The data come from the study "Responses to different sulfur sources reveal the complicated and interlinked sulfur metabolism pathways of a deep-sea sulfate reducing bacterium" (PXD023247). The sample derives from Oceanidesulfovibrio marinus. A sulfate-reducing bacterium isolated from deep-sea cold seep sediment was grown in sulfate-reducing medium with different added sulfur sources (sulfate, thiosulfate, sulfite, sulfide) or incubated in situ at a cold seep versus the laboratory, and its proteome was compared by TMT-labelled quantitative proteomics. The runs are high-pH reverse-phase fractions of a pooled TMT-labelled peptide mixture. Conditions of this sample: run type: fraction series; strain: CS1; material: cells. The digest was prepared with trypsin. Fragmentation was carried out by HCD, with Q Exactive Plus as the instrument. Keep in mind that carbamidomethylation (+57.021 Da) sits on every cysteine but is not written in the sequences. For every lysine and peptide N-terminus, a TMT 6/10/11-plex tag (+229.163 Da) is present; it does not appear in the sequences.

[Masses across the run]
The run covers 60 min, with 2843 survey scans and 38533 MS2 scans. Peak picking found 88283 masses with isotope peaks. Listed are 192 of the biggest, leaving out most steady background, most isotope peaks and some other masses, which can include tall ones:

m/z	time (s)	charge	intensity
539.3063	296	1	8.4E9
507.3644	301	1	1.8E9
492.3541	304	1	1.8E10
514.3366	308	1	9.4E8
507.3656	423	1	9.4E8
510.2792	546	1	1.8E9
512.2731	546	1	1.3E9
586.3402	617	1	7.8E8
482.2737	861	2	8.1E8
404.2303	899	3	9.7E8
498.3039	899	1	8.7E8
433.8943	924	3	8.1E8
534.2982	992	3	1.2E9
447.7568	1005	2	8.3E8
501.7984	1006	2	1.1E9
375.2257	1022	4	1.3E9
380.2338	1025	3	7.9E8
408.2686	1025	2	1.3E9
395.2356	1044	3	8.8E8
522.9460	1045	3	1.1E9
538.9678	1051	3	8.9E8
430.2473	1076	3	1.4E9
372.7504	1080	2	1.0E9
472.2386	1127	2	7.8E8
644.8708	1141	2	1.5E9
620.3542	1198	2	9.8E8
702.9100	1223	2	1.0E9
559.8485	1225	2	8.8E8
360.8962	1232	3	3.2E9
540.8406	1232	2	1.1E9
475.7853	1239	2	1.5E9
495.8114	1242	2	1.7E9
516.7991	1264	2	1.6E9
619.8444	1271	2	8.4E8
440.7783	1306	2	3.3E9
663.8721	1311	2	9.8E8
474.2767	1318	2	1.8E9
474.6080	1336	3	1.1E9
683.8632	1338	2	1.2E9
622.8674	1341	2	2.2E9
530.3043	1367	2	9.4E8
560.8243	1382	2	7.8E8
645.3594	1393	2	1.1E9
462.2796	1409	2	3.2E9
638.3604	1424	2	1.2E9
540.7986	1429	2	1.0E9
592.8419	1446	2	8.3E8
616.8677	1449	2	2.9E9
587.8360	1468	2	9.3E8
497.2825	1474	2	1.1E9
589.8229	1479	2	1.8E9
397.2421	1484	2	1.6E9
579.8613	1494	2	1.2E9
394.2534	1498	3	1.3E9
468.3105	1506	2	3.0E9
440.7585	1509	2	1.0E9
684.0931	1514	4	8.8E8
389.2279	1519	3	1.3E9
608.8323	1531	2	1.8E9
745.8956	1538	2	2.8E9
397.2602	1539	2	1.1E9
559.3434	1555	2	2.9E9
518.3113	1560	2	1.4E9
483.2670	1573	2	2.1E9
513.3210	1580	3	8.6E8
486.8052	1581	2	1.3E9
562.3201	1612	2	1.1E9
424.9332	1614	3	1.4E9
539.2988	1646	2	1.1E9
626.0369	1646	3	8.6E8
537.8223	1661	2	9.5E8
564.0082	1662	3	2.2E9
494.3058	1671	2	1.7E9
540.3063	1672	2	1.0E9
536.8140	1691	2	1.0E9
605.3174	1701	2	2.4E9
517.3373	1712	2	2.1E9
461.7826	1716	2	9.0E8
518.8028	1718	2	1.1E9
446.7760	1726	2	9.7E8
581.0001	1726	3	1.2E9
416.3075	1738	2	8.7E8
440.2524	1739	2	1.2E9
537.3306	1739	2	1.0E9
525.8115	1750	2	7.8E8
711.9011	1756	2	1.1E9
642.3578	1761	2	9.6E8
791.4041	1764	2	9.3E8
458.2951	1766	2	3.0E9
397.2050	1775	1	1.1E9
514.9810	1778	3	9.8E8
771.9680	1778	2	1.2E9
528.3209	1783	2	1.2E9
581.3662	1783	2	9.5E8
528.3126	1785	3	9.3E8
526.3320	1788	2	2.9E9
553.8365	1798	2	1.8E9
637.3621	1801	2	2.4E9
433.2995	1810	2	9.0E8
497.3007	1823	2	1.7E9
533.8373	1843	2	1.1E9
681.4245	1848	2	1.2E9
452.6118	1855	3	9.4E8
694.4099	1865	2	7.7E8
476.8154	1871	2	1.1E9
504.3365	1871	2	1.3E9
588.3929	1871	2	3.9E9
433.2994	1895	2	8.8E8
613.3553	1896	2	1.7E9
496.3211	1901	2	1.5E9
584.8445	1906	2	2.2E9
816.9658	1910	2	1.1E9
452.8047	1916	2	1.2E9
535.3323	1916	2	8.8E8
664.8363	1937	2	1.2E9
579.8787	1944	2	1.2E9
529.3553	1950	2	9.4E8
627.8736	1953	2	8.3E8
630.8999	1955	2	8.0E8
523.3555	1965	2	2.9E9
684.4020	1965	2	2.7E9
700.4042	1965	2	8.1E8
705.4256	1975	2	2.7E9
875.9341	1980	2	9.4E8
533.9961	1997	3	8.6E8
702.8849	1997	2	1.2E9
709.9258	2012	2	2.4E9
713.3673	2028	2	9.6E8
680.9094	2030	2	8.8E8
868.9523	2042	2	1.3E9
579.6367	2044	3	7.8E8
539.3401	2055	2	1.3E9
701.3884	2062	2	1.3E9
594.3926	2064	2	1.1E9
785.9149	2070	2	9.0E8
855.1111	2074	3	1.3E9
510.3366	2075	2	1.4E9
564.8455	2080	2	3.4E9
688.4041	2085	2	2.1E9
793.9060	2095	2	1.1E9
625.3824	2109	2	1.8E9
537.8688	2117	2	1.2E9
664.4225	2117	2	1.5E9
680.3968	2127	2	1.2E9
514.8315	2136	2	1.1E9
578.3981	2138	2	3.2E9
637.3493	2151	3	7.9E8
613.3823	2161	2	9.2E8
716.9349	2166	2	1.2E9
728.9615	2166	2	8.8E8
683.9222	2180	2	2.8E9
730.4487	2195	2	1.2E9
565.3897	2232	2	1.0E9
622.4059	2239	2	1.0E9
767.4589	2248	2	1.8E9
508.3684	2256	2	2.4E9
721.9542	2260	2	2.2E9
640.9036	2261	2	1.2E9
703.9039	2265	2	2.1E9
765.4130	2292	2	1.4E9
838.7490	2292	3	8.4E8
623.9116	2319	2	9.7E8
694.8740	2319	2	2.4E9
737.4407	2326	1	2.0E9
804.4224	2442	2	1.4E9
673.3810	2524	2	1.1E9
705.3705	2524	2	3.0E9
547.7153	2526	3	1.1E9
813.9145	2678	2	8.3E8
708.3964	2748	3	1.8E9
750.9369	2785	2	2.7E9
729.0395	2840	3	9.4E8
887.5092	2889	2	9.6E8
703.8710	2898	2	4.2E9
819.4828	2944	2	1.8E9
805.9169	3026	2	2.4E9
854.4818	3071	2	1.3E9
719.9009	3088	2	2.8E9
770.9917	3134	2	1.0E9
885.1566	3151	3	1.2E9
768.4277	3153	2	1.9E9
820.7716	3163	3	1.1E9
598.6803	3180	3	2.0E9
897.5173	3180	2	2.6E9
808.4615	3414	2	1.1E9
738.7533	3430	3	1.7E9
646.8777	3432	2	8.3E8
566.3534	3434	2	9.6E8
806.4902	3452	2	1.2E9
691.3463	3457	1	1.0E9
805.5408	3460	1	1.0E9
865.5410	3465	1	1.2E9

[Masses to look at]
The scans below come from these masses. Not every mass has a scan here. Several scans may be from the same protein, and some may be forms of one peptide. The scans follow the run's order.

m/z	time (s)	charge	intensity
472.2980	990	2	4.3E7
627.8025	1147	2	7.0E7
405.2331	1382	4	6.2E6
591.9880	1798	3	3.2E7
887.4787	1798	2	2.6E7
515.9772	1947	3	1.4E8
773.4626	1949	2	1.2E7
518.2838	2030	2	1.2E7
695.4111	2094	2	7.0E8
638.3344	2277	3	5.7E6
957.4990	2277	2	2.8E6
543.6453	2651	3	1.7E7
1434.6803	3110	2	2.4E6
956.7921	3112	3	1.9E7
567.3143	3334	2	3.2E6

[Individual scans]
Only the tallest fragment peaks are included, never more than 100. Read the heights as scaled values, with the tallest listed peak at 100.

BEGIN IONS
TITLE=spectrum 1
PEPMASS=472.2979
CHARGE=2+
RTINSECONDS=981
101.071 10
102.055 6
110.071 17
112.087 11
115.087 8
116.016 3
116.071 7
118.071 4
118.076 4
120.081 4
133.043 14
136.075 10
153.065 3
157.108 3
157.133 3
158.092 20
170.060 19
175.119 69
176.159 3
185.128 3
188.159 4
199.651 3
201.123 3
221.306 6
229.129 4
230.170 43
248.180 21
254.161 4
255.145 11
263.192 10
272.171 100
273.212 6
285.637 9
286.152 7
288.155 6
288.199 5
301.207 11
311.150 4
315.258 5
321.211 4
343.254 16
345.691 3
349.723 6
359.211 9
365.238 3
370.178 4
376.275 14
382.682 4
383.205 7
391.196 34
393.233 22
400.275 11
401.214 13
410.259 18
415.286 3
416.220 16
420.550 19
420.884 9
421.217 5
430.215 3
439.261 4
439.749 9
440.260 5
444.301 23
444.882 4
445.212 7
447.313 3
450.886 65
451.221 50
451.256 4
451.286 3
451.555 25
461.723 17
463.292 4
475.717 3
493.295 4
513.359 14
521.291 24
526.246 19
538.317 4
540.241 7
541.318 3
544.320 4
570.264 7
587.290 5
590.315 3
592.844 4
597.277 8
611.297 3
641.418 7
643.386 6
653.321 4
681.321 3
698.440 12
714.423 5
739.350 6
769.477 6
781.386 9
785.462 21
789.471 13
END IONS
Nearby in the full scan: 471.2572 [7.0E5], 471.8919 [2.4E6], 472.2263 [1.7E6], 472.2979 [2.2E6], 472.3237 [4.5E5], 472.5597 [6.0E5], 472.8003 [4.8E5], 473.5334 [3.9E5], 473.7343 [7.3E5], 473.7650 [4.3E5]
Top candidate: AVLQGAR (confidence 99%)
Fragment annotation:
mz,ion
101.071,immonium Q
112.087,immonium R-NH3
157.108,y1-H2O
158.092,y1-NH3
175.119,y1
229.129,y2-NH3
230.170,whole tag
273.212,a1
286.152,y3-NH3
301.207,b1
400.275,b2
463.292,precursor-H2O++
513.359,b3
544.320,y5
641.418,b4
643.386,y6
698.440,b5
769.477,b6

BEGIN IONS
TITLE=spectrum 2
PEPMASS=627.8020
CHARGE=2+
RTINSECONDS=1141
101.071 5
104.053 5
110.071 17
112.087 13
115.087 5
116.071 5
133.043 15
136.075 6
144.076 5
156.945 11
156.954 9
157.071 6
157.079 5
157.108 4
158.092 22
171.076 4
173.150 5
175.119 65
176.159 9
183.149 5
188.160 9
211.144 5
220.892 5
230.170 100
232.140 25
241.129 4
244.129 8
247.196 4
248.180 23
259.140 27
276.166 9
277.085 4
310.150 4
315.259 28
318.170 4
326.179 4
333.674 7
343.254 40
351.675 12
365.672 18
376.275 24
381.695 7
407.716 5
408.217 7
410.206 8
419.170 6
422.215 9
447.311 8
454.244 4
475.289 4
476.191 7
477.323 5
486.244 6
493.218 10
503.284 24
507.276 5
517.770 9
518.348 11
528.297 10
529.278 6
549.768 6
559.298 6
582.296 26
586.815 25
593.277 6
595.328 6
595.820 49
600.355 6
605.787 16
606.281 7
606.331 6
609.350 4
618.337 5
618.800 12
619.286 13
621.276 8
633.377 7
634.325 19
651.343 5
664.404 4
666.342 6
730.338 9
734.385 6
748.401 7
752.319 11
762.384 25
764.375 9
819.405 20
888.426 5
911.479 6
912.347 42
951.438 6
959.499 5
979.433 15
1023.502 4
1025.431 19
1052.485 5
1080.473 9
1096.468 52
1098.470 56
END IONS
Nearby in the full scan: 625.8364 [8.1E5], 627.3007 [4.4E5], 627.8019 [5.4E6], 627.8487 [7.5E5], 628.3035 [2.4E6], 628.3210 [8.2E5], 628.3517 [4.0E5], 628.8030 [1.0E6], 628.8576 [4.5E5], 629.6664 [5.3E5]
Top candidate: LCMQGCTR (confidence 99%)
Fragment annotation:
mz,ion
101.071,immonium Q
104.053,immonium M
112.087,immonium R-NH3
133.043,immonium C(cam)
157.108,y1-H2O
158.092,y1-NH3
175.119,y1
230.170,whole tag
259.140,y2-NH3
276.166,y2
315.259,a1
343.254,b1
419.170,y3-NH3
475.289,a2
476.191,y4-NH3
493.218,y4
503.284,b2
606.331,a3
618.800,precursor-H2O++
619.286,precursor-NH3++
621.276,y5
634.325,b3
734.385,a4
752.319,y6
762.384,b4
819.405,b5
912.347,y7
951.438,a6
979.433,b6
1052.485,a7
1080.473,b7

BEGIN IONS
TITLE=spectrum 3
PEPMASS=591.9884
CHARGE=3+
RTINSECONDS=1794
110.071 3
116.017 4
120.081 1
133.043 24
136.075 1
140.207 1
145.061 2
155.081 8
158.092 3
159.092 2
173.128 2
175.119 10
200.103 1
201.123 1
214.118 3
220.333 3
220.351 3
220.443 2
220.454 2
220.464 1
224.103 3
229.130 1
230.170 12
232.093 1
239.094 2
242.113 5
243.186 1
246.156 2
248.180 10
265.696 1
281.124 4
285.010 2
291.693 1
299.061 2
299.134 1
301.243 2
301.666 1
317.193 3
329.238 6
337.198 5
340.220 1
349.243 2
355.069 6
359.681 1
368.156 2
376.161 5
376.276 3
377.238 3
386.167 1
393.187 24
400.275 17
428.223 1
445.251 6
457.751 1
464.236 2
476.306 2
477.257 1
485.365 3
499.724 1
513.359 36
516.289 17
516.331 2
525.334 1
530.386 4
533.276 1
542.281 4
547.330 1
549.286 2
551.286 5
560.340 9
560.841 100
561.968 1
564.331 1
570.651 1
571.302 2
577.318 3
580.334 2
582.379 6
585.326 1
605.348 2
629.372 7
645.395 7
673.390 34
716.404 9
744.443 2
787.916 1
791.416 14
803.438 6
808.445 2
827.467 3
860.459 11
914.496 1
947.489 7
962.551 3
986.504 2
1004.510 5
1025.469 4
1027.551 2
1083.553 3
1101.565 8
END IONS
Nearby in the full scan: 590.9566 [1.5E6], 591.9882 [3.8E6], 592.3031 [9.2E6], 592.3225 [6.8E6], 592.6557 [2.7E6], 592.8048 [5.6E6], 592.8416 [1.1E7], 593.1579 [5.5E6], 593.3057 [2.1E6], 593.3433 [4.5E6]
Top candidate: VAICPGSGSSLAQAAR (confidence 99%)
Fragment annotation:
mz,ion
133.043,immonium C(cam)
158.092,y1-NH3
175.119,y1
224.103,PGS-H2O internal
229.130,y2-NH3
230.170,whole tag
232.093,SGS internal
242.113,PGS internal
246.156,y2
299.134,PGSG internal
301.243,a1
317.193,y3
329.238,b1
386.167,PGSGS internal
400.275,b2
428.223,y4-NH3
445.251,y4
485.365,a3
513.359,b3
516.289,y5
542.281,y12-H2O++
551.286,y12++
629.372,y6
645.395,a4
673.390,b4
716.404,y7
803.438,y8
827.467,b6
860.459,y9
914.496,b7
947.489,y10
986.504,y11-H2O
1004.510,y11
1083.553,y12-H2O
1101.565,y12

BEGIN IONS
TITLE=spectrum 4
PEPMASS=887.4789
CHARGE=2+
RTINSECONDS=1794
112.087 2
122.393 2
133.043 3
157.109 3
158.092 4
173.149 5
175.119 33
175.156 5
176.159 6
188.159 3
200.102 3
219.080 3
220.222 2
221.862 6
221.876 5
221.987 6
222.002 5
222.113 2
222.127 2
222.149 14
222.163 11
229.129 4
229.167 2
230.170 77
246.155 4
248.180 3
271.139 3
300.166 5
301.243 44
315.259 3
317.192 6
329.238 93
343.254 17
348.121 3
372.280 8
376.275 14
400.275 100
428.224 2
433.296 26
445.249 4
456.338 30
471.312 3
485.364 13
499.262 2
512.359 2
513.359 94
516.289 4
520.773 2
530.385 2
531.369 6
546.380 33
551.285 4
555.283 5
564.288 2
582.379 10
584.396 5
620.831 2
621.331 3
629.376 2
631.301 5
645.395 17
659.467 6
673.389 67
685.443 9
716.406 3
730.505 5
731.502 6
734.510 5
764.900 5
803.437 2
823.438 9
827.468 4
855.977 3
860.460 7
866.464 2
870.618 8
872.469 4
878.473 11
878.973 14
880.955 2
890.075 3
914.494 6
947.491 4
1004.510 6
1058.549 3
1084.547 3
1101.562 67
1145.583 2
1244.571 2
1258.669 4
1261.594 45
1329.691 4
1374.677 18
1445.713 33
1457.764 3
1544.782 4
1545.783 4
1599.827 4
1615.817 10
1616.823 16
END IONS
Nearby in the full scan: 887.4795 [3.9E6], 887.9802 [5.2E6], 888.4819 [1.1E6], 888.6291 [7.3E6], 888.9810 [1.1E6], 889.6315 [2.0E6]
The same neutral mass as scan 3, at another charge and at about the same time. Shared peaks include that scan's y6, y7, y8, y9, y10, y11, y12 and y12++.
Top candidate: VAICPGSGSSLAQAAR (confidence 99%)
Fragment annotation:
mz,ion
112.087,immonium R-NH3
133.043,immonium C(cam)
157.109,y1-H2O
158.092,y1-NH3
175.119,y1
200.102,AQ internal
229.129,y2-NH3
230.170,whole tag
246.155,y2
271.139,AQA internal
300.166,y3-NH3
301.243,a1
317.192,y3
329.238,b1
372.280,a2
400.275,b2
428.224,y4-NH3
445.249,y4
485.364,a3
499.262,y5-NH3
513.359,b3
516.289,y5
551.285,y12++
629.376,y6
631.301,y13++
645.395,a4
673.389,b4
716.406,y7
803.437,y8
827.468,b6
860.460,y9
878.473,precursor-H2O++
878.973,precursor-H2O++ 13C
914.494,b7
947.491,y10
1004.510,y11
1058.549,b9
1101.562,y12
1145.583,b10
1244.571,y13-NH3
1258.669,b11
1261.594,y13
1329.691,b12
1374.677,y14
1445.713,y15
1457.764,b13
1599.827,b15

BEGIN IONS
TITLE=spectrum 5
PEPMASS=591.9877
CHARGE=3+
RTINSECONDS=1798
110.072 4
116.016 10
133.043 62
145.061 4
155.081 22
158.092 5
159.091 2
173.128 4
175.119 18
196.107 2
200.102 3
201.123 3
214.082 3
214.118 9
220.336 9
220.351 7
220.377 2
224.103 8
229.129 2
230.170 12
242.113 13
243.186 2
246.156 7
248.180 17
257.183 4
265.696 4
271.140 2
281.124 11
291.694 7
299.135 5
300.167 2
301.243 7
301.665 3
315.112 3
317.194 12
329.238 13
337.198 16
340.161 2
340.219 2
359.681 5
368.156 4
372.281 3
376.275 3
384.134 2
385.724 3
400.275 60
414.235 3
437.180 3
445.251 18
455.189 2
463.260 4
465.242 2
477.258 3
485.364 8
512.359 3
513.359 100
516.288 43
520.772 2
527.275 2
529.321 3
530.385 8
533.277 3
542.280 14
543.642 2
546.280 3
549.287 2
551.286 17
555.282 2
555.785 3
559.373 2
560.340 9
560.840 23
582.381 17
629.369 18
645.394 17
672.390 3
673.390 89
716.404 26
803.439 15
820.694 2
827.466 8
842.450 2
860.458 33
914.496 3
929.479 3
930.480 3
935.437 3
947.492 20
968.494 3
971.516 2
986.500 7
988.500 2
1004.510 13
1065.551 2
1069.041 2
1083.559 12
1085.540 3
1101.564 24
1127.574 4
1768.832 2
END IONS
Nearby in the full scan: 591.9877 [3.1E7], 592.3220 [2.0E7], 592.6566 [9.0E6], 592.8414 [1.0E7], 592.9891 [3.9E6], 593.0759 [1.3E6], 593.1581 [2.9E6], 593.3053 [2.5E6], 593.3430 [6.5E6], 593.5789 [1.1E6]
Same neutral mass as scan 4, at another charge and at about the same time. Recurring here: that scan's y6, y7, y8, y9, y10, y11, y12 and y12++.
Top candidate: VAICPGSGSSLAQAAR (confidence 99%)
Fragment annotation:
mz,ion
133.043,immonium C(cam)
145.061,GS internal
155.081,PG internal
158.092,y1-NH3
173.128,SL-CO internal
175.119,y1
200.102,AQ internal
201.123,SL internal
224.103,PGS-H2O internal
229.129,y2-NH3
230.170,whole tag
242.113,PGS internal
246.156,y2
271.140,AQA internal
299.135,PGSG internal
300.167,y3-NH3
301.243,a1
315.112,CPG internal
317.194,y3
329.238,b1
372.281,a2
400.275,b2
445.251,y4
465.242,y10-H2O++
485.364,a3
513.359,b3
516.288,y5
542.280,y12-H2O++
551.286,y12++
629.369,y6
645.394,a4
673.390,b4
716.404,y7
803.439,y8
827.466,b6
842.450,y9-H2O
860.458,y9
914.496,b7
929.479,y10-H2O
930.480,y10-H2O 13C
947.492,y10
971.516,b8
986.500,y11-H2O
1004.510,y11
1083.559,y12-H2O
1101.564,y12
1127.574,b10-H2O

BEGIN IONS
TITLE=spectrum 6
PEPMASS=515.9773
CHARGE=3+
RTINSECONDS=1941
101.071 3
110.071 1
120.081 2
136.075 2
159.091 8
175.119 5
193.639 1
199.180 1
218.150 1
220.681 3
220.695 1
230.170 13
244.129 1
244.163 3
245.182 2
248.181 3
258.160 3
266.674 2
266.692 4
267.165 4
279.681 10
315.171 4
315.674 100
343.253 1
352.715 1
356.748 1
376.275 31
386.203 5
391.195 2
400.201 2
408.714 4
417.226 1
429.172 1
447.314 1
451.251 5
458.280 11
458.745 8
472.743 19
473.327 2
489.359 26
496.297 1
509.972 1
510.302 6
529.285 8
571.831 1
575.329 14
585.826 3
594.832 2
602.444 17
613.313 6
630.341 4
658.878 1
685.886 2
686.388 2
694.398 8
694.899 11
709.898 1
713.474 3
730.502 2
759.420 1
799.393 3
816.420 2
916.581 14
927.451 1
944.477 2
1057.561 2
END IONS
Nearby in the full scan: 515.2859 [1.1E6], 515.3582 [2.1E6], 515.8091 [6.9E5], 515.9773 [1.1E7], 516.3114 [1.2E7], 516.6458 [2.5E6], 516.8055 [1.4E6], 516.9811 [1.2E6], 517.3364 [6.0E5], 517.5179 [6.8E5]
Top candidate: REDWQLIK (confidence 99%)
Fragment annotation:
mz,ion
101.071,immonium Q
159.091,immonium W
193.639,b1++
230.170,whole tag
245.182,y2++
258.160,b2++
315.674,b3++
376.275,y1
400.201,b4-NH3++
408.714,b4++
472.743,b5++
489.359,y2
509.972,precursor-H2O+++
510.302,precursor-NH3+++
529.285,b6++
585.826,b7++
602.444,y3
613.313,b3-NH3
630.341,b3
713.474,y4-NH3
730.502,y4
799.393,b4-NH3
816.420,b4
916.581,y5
927.451,b5-NH3
944.477,b5
1057.561,b6

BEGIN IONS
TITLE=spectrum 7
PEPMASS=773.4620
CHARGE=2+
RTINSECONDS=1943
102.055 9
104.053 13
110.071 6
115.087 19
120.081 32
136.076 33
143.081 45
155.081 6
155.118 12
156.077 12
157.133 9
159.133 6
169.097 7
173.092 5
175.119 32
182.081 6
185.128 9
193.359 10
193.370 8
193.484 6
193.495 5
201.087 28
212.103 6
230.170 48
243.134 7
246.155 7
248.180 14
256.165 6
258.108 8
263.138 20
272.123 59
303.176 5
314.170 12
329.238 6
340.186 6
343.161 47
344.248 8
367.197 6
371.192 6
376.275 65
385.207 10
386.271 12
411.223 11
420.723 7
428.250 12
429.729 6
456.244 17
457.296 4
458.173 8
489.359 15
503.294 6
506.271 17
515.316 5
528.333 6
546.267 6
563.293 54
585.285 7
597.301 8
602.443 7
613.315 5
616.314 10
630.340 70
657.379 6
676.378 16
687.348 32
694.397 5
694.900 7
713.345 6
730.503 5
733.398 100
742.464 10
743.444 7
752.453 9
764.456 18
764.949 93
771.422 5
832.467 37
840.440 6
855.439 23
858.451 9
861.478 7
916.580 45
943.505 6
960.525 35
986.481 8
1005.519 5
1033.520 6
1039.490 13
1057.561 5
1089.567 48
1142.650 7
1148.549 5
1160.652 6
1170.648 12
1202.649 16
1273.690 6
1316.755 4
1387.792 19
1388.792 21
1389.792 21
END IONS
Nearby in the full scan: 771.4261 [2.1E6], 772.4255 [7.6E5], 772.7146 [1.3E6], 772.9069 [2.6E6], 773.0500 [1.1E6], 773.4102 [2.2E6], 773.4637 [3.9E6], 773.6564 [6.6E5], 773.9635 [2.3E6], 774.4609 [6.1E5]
Same neutral mass as scan 6, in a different charge state and at about the same time. Recurring here: that scan's b3, b6, y1, y2, y3, y4 and y5.
Top candidate: REDWQLIK (confidence 99%)
Fragment annotation:
mz,ion
102.055,immonium E
230.170,whole tag
376.275,y1
386.271,b1
489.359,y2
515.316,b2
602.443,y3
613.315,b3-NH3
630.340,b3
730.503,y4
764.456,precursor-H2O++
764.949,precursor-NH3++
916.580,y5
1057.561,b6
1142.650,a7
1160.652,y7
1170.648,b7
Further peaks fit a co-eluting peptide: VQAENSFYDGDSGTLTVQR/3 at m/z 772.72, with y1 175.119, y2 303.176, b2 457.296, y4 503.294, b3 528.333, b4 657.379, b5 771.422, b6 858.451, y8 861.478, b7 1005.519, y10 1033.520, y11 1148.549

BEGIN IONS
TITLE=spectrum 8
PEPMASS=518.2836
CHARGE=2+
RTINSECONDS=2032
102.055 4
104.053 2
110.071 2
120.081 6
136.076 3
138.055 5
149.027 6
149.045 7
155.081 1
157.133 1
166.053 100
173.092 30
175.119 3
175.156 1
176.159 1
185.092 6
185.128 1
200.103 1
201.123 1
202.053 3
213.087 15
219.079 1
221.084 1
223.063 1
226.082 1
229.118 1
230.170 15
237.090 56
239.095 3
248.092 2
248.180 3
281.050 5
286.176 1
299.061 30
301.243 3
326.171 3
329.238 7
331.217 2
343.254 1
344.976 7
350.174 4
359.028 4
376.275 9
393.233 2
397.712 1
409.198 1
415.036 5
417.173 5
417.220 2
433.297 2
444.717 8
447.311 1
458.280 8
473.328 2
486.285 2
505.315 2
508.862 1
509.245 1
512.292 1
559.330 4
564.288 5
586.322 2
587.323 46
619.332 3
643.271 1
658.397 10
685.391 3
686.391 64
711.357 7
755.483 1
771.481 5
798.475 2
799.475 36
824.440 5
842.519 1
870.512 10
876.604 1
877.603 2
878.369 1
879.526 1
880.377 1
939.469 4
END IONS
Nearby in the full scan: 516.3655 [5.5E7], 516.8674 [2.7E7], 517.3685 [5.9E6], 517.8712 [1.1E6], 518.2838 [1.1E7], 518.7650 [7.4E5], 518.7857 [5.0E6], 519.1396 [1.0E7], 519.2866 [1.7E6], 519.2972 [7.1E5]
Top candidate: VEEVLAM(+15.99) (confidence 99%)
Fragment annotation:
mz,ion
102.055,immonium E
104.053,immonium M
157.133,LA-CO internal
166.053,y1
173.092,y2-CH4SO
185.128,LA internal
201.123,EV-CO internal
219.079,y2-H2O
229.118,EV internal
230.170,whole tag
237.090,y2
286.176,y3-CH4SO
301.243,a1
329.238,b1
350.174,y3
458.280,b2
486.285,precursor-CH4SO++
559.330,a3
587.323,b3
658.397,a4
686.391,b4
771.481,a5
799.475,b5
842.519,a6
870.512,b6

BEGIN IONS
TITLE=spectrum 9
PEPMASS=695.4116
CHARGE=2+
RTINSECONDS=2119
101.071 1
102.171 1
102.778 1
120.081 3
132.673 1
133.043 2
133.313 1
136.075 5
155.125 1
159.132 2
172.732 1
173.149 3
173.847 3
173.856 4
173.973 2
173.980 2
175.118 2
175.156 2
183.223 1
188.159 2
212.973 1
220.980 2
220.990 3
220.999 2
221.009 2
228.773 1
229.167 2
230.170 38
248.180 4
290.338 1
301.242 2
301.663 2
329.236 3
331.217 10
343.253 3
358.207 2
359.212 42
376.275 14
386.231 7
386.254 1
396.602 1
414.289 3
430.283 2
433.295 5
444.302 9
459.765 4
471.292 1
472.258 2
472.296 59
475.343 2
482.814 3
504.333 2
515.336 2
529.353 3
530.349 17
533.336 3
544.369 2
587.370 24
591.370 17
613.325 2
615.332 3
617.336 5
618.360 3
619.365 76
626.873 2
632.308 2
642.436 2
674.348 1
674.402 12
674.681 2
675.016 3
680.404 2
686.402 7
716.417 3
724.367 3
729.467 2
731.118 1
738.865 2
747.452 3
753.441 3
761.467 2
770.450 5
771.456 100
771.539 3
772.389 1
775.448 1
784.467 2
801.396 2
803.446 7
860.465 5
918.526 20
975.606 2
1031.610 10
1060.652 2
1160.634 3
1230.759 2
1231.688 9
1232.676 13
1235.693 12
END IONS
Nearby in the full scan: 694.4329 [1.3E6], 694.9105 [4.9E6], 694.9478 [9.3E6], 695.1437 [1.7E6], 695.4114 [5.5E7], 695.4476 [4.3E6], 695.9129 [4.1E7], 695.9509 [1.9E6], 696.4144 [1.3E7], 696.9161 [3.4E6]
Top candidate: no confident match
Several fragments fit a peptide of similar m/z: VTVLSVQGK/2 at m/z 694.95, with y1 376.275, b2 430.283, y2 433.295, b3 529.353, b4 642.436, b5 729.467, y5 747.452, y8 1060.652

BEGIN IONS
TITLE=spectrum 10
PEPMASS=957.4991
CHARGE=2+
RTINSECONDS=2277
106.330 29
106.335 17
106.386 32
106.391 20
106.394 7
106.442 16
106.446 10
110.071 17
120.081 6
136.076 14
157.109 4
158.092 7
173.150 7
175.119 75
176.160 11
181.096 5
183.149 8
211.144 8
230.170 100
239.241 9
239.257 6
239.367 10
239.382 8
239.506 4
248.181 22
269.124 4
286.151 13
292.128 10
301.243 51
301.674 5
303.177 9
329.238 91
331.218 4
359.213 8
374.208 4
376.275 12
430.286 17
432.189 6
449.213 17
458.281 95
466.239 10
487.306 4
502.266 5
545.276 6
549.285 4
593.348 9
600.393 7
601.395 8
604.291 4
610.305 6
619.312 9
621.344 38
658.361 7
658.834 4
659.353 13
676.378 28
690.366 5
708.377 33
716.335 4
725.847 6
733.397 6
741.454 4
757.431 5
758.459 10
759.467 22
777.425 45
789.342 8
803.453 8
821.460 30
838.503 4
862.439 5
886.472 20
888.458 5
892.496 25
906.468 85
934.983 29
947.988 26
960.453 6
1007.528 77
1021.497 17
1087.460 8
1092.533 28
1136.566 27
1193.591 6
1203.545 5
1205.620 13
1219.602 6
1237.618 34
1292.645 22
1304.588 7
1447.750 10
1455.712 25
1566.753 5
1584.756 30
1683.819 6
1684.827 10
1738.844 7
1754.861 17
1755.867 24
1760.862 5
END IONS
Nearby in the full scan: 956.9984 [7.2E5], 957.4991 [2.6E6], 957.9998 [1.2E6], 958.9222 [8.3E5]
Top candidate: VEYSLADETPIYQR picked at isotope +1 (confidence 99%)
Fragment annotation:
mz,ion
136.076,immonium Y
157.109,y1-H2O
158.092,y1-NH3
175.119,y1
183.149,PI-CO internal
211.144,PI internal
230.170,whole tag
286.151,y2-NH3
292.128,YQ internal
301.243,a1
303.177,y2
329.238,b1
374.208,PIY internal
430.286,a2
449.213,y3-NH3
458.281,b2
466.239,y3
502.266,PIYQ internal
593.348,a3
621.344,b3
659.353,y5-NH3
676.378,y5
690.366,b4-H2O
708.377,b4
777.425,y6
803.453,b5-H2O
821.460,b5
888.458,y7-H2O
892.496,b6
906.468,y7
947.988,precursor-H2O++
1007.528,b7
1021.497,y8
1092.533,y9
1136.566,b8
1205.620,y10
1219.602,b9-H2O
1237.618,b9
1292.645,y11
1447.750,b11
1455.712,y12
1566.753,y13-H2O
1584.756,y13

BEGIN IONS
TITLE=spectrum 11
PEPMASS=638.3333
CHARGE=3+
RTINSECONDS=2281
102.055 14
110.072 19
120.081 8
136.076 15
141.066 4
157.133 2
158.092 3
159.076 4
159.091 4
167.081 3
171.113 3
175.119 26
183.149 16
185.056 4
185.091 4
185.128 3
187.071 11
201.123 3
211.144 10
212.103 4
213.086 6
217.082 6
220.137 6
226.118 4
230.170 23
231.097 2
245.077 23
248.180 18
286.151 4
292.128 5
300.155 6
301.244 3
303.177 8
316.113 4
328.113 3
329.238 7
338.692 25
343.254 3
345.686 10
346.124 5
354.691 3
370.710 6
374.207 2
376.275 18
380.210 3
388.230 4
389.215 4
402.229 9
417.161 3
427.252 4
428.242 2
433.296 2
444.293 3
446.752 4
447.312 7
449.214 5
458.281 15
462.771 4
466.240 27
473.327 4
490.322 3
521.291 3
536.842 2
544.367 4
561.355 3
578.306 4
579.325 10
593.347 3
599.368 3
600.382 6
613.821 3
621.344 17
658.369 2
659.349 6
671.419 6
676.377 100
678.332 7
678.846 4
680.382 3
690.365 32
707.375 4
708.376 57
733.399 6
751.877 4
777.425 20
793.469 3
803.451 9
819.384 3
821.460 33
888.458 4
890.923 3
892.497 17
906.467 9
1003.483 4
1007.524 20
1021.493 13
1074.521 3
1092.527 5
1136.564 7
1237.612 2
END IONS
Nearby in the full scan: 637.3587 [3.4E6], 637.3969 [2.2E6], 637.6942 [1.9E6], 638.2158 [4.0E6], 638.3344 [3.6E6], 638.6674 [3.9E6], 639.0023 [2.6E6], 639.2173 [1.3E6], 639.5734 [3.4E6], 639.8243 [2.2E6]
Top candidate: VEYSLADETPIYQR (confidence 99%)
Fragment annotation:
mz,ion
102.055,immonium E
136.076,immonium Y
157.133,LA-CO internal
158.092,y1-NH3
159.076,AD-CO internal
175.119,y1
183.149,PI-CO internal
185.128,LA internal
187.071,AD internal
201.123,SL internal
211.144,PI internal
213.086,ET-H2O internal
217.082,DE-CO internal
230.170,whole tag
231.097,ET internal
245.077,DE internal
286.151,y2-NH3
292.128,YQ internal
300.155,LAD internal
301.244,a1
303.177,y2
316.113,ADE internal
328.113,DET-H2O internal
329.238,b1
338.692,y5++
346.124,DET internal
374.207,PIY internal
380.210,y6-H2O++
389.215,y6++
417.161,ADET internal
449.214,y3-NH3
458.281,b2
466.240,y3
579.325,y4
593.347,a3
621.344,b3
659.349,y5-NH3
676.377,y5
680.382,a4
690.365,b4-H2O
708.376,b4
777.425,y6
793.469,a5
803.451,b5-H2O
821.460,b5
888.458,y7-H2O
892.497,b6
906.467,y7
1003.483,y8-H2O
1007.524,b7
1021.493,y8
1074.521,y9-H2O
1092.527,y9
1136.564,b8
1237.612,b9

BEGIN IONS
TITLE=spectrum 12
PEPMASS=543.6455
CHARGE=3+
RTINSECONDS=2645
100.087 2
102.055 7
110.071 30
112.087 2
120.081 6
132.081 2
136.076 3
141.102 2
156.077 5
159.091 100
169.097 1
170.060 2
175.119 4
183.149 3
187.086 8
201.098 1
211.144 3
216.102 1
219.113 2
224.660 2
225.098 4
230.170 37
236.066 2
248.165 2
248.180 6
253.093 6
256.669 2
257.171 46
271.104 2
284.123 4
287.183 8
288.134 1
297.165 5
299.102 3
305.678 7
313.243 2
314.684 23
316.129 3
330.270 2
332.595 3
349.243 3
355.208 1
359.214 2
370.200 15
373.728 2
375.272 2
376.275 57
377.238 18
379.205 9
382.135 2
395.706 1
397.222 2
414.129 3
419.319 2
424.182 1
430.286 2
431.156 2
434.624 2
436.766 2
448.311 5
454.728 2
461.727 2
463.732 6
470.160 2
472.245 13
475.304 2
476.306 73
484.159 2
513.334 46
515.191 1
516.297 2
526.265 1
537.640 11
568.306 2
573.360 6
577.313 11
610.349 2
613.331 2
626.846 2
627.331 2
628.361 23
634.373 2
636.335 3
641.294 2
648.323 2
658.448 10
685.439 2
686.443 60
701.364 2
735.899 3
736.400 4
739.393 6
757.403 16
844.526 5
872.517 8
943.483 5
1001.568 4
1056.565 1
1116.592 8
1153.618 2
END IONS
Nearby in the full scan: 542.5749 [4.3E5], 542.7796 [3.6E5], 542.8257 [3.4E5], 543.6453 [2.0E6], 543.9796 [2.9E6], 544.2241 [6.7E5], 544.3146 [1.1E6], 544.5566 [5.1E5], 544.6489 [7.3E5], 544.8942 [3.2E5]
Top candidate: FVPLWEN(+0.98)HK (confidence 99%)
Fragment annotation:
mz,ion
102.055,immonium E
110.071,immonium H
120.081,immonium F
159.091,immonium W
183.149,PL-CO internal
211.144,PL internal
225.098,N(+0.98)H-CO internal
230.170,whole tag
253.093,N(+0.98)H internal
257.171,y2++
288.134,WE-CO internal
314.684,y3++
316.129,WE internal
349.243,a1
370.200,y4-H2O++
376.275,y1
377.238,b1
379.205,y4++
382.135,EN(+0.98)H internal
397.222,PLW internal
431.156,WEN(+0.98) internal
448.311,a2
463.732,y5-NH3++
472.245,y5++
476.306,b2
513.334,y2
526.265,PLWE internal
537.640,precursor-H2O+++
568.306,y7-H2O++
573.360,b3
577.313,y7++
610.349,y3-H2O
626.846,y8++
627.331,b8++
628.361,y3
641.294,PLWEN(+0.98) internal
658.448,a4
686.443,b4
739.393,y4-H2O
757.403,y4
844.526,a5
872.517,b5
943.483,y5
1001.568,b6
1056.565,y6
1116.592,b7
1153.618,y7

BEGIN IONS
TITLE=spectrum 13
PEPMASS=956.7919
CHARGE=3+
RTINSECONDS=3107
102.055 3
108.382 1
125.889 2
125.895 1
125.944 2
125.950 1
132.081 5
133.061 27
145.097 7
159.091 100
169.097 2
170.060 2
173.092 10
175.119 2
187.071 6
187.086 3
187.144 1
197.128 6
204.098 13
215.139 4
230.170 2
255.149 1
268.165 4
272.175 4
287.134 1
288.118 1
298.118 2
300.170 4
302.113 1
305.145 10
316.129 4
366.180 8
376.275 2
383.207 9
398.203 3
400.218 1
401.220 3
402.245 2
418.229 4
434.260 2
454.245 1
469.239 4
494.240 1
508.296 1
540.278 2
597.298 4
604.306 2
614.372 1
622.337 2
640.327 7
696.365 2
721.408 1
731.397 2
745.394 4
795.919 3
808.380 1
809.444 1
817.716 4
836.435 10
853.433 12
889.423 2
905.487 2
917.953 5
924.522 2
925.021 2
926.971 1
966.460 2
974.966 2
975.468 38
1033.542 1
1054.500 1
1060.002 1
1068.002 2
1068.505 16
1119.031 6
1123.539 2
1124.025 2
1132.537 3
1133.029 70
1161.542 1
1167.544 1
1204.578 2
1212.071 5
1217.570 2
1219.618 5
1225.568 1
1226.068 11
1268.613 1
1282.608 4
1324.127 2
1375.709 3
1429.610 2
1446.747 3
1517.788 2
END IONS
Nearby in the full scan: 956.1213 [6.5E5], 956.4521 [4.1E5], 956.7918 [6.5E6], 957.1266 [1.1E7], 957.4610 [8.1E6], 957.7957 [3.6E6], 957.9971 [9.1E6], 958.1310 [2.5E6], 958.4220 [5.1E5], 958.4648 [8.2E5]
Top candidate: GFSTVDSAERPITDEDWEWLTAN (confidence 50%); else GFSTVDSAERPLTDEDWEWLTAN (confidence 50%)
Fragment annotation for the first candidate:
mz,ion
102.055,immonium E
133.061,y1
145.097,TA-CO internal
159.091,immonium W
173.092,TA internal
187.071,y2-NH3
187.144,IT-CO internal
197.128,IT-H2O internal
204.098,y2
215.139,IT internal
230.170,whole tag
272.175,WL-CO internal
287.134,y3-H2O
288.118,y3-NH3
298.118,WE-H2O internal
300.170,WL internal
302.113,DW internal
305.145,y3
316.129,WE internal
383.207,WLT-H2O internal
400.218,y4-H2O
401.220,WLT internal
418.229,y4
434.260,b2
604.306,y5
622.337,b4
640.327,b10++
721.408,b5
745.394,b12++
795.919,b13++
836.435,b6
853.433,b14++
917.953,b15++
966.460,b16-H2O++
975.468,b16++
1060.002,b17-NH3++
1068.505,b17++
1123.539,b9
1133.029,b18++
1226.068,b19++
1282.608,b20++
1324.127,b21-H2O++

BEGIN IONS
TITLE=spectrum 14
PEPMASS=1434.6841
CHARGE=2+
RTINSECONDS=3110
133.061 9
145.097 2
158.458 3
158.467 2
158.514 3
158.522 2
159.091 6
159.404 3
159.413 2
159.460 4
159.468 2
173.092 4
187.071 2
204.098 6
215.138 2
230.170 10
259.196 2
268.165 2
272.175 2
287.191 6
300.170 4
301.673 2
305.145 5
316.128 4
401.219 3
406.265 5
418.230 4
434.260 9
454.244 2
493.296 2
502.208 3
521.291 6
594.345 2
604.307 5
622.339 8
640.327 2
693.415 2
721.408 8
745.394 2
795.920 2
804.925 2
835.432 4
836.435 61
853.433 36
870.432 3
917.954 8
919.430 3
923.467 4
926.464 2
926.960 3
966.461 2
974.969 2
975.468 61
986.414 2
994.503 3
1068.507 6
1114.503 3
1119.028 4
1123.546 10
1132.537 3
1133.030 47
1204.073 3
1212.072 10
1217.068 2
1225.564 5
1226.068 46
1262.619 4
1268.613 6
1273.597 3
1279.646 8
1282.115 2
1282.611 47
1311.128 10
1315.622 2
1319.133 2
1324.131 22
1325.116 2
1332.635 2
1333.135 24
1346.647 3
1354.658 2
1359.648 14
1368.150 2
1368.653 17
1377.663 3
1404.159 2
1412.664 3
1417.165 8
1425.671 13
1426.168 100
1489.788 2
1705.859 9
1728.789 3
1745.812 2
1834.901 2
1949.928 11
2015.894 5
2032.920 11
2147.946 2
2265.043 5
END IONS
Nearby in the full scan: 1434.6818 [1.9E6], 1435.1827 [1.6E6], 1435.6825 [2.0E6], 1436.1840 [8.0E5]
Top candidate: GFSTVDSAERPITDEDWEWLTAN (confidence 50%); else GFSTVDSAERPLTDEDWEWLTAN (confidence 50%)
Fragment annotation for the first candidate:
mz,ion
133.061,y1
145.097,TA-CO internal
159.091,immonium W
173.092,TA internal
187.071,y2-NH3
204.098,y2
215.138,IT internal
230.170,whole tag
259.196,a1
272.175,WL-CO internal
287.191,b1
300.170,WL internal
305.145,y3
316.128,WE internal
401.219,WLT internal
406.265,a2
418.230,y4
434.260,b2
454.244,AERP internal
493.296,a3
502.208,WEW internal
521.291,b3
594.345,a4
604.307,y5
622.339,b4
693.415,a5
721.408,b5
745.394,b12++
795.920,b13++
836.435,b6
853.433,b14++
917.954,b15++
919.430,y7
923.467,b7
966.461,b16-H2O++
975.468,b16++
994.503,b8
1068.507,b17++
1123.546,b9
1133.030,b18++
1217.068,b19-H2O++
1226.068,b19++
1262.619,b10-NH3
1273.597,b20-H2O++
1279.646,b10
1282.611,b20++
1324.131,b21-H2O++
1333.135,b21++
1368.653,b22++
1425.671,precursor-H2O++
1426.168,precursor-NH3++
1489.788,b12
1705.859,b14
1728.789,y14-NH3
1745.812,y14
1834.901,b15
1949.928,b16
2015.894,y17-NH3
2032.920,y17
2147.946,y18
2265.043,b18

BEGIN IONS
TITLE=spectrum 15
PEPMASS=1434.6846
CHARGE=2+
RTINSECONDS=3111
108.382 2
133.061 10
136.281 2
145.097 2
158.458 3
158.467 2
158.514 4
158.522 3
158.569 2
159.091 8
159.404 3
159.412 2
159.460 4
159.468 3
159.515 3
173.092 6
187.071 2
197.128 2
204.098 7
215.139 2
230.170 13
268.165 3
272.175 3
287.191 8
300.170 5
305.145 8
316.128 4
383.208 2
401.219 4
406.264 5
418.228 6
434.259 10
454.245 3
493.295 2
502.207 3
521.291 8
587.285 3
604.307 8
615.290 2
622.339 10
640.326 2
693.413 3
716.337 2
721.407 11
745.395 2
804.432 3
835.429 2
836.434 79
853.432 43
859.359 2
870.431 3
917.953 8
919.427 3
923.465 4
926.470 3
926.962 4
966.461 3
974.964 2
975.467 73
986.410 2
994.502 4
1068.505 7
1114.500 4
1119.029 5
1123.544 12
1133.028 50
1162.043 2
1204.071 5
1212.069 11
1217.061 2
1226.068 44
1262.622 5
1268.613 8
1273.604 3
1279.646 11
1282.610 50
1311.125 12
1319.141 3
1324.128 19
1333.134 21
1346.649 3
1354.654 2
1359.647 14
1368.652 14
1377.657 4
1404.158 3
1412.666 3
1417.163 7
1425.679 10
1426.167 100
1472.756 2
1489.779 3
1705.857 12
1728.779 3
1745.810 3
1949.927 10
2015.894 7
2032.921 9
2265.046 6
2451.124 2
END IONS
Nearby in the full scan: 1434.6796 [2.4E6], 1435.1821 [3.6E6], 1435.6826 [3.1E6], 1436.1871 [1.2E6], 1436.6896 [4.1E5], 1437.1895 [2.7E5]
Top candidate: GFSTVDSAERPITDEDWEWLTAN (confidence 50%); else GFSTVDSAERPLTDEDWEWLTAN (confidence 50%)
Fragment annotation for the first candidate:
mz,ion
133.061,y1
145.097,TA-CO internal
159.091,immonium W
173.092,TA internal
187.071,y2-NH3
197.128,IT-H2O internal
204.098,y2
215.139,IT internal
230.170,whole tag
272.175,WL-CO internal
287.191,b1
300.170,WL internal
305.145,y3
316.128,WE internal
383.208,WLT-H2O internal
401.219,WLT internal
406.264,a2
418.228,y4
434.259,b2
493.295,a3
502.207,WEW internal
521.291,b3
587.285,y5-NH3
604.307,y5
615.290,WEWL internal
622.339,b4
693.413,a5
721.407,b5
745.395,b12++
836.434,b6
853.432,b14++
917.953,b15++
919.427,y7
923.465,b7
966.461,b16-H2O++
975.467,b16++
994.502,b8
1068.505,b17++
1123.544,b9
1133.028,b18++
1217.061,b19-H2O++
1226.068,b19++
1262.622,b10-NH3
1273.604,b20-H2O++
1279.646,b10
1282.610,b20++
1324.128,b21-H2O++
1333.134,b21++
1359.647,b22-H2O++
1368.652,b22++
1425.679,precursor-H2O++
1426.167,precursor-NH3++
1472.756,b12-NH3
1489.779,b12
1705.857,b14
1728.779,y14-NH3
1745.810,y14
1949.927,b16
2015.894,y17-NH3
2032.921,y17
2265.046,b18
2451.124,b19

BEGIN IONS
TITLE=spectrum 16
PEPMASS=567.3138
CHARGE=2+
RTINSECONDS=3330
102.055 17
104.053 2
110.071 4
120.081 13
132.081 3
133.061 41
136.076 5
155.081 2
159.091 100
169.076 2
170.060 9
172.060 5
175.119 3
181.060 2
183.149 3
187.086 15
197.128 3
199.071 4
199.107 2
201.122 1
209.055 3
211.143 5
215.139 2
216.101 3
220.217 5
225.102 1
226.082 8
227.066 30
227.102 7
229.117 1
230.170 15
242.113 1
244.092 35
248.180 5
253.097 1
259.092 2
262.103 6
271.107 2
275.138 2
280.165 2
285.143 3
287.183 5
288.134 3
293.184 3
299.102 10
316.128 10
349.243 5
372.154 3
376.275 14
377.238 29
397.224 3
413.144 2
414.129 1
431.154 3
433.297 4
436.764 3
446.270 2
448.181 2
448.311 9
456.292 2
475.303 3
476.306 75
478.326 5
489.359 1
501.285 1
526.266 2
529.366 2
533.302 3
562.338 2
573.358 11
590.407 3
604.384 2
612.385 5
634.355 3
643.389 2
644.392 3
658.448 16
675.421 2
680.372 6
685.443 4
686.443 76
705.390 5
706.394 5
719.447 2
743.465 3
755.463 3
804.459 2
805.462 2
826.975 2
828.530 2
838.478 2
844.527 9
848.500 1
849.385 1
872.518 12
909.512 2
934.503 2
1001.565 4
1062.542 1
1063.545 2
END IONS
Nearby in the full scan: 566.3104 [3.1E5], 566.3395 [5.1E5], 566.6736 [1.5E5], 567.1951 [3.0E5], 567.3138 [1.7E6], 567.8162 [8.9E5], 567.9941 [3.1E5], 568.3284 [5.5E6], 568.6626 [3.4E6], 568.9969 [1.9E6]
Relative to scan 12, this peptide measures about 495.30 Da lighter. Recurring here: scan 12's b1, b2, b3, b4, b5 and b6. Moved by the same mass: that scan's y3 to 133.061 (y1 here), y4 to 262.103 (y2 here), y5 to 448.181 (y3 here).
Top candidate: FVPLWEN (confidence 98%)
Fragment annotation:
mz,ion
102.055,immonium E
120.081,immonium F
133.061,y1
159.091,immonium W
183.149,PL-CO internal
197.128,VP internal
211.143,PL internal
230.170,whole tag
244.092,y2-H2O
262.103,y2
288.134,WE-CO internal
316.128,WE internal
349.243,a1
377.238,b1
397.224,PLW internal
431.154,y3-NH3
448.181,y3
448.311,a2
476.306,b2
526.266,PLWE internal
573.358,b3
658.448,a4
686.443,b4
844.527,a5
872.518,b5
1001.565,b6

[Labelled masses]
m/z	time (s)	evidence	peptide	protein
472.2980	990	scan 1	AVLQGAR	4Fe-4S dicluster domain-containing protein (A0ABX6NFQ7)
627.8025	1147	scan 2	LCMQGCTR	4Fe-4S dicluster domain-containing protein (A0ABX6NFQ7)
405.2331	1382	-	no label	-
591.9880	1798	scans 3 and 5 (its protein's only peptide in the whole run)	VAICPGSGSSLAQAAR	GTP cyclohydrolase 1 type 2 homolog (A0A6P1ZIW4) (rests on one peptide)
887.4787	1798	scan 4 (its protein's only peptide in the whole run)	VAICPGSGSSLAQAAR	GTP cyclohydrolase 1 type 2 homolog (A0A6P1ZIW4) (rests on one peptide)
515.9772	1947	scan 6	REDWQLIK	4Fe-4S dicluster domain-containing protein (A0ABX6NFQ7)
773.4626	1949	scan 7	REDWQLIK	4Fe-4S dicluster domain-containing protein (A0ABX6NFQ7)
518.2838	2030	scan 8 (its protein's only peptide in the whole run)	VEEVLAM(+15.99)	Response regulator (A0A6P1Z9X3) (rests on one peptide)
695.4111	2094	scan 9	no label	-
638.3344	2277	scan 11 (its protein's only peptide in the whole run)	VEYSLADETPIYQR	Restriction endonuclease subunit R (A0ABX6NGR6) (rests on one peptide)
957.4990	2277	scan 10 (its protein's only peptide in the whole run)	VEYSLADETPIYQR picked at isotope +1	Restriction endonuclease subunit R (A0ABX6NGR6) (rests on one peptide)
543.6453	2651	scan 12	FVPLWEN(+0.98)HK	4Fe-4S dicluster domain-containing protein (A0ABX6NFQ7)
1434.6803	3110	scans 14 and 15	GFSTVDSAERPITDEDWEWLTAN (I or L uncertain)	4Fe-4S dicluster domain-containing protein (A0ABX6NFQ7)
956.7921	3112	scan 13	GFSTVDSAERPITDEDWEWLTAN (I or L uncertain)	4Fe-4S dicluster domain-containing protein (A0ABX6NFQ7)
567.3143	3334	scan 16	FVPLWEN	4Fe-4S dicluster domain-containing protein (A0ABX6NFQ7)

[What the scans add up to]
- Scans 1, 2, 6, 7, 12, 13, 14, 15 and 16: 6 peptides of 4Fe-4S dicluster domain-containing protein (E8L03_08560, A0ABX6NFQ7). These scans cover residues 28-34, 197-219, 239-246, 300-308 and 360-367 of its 773 residues.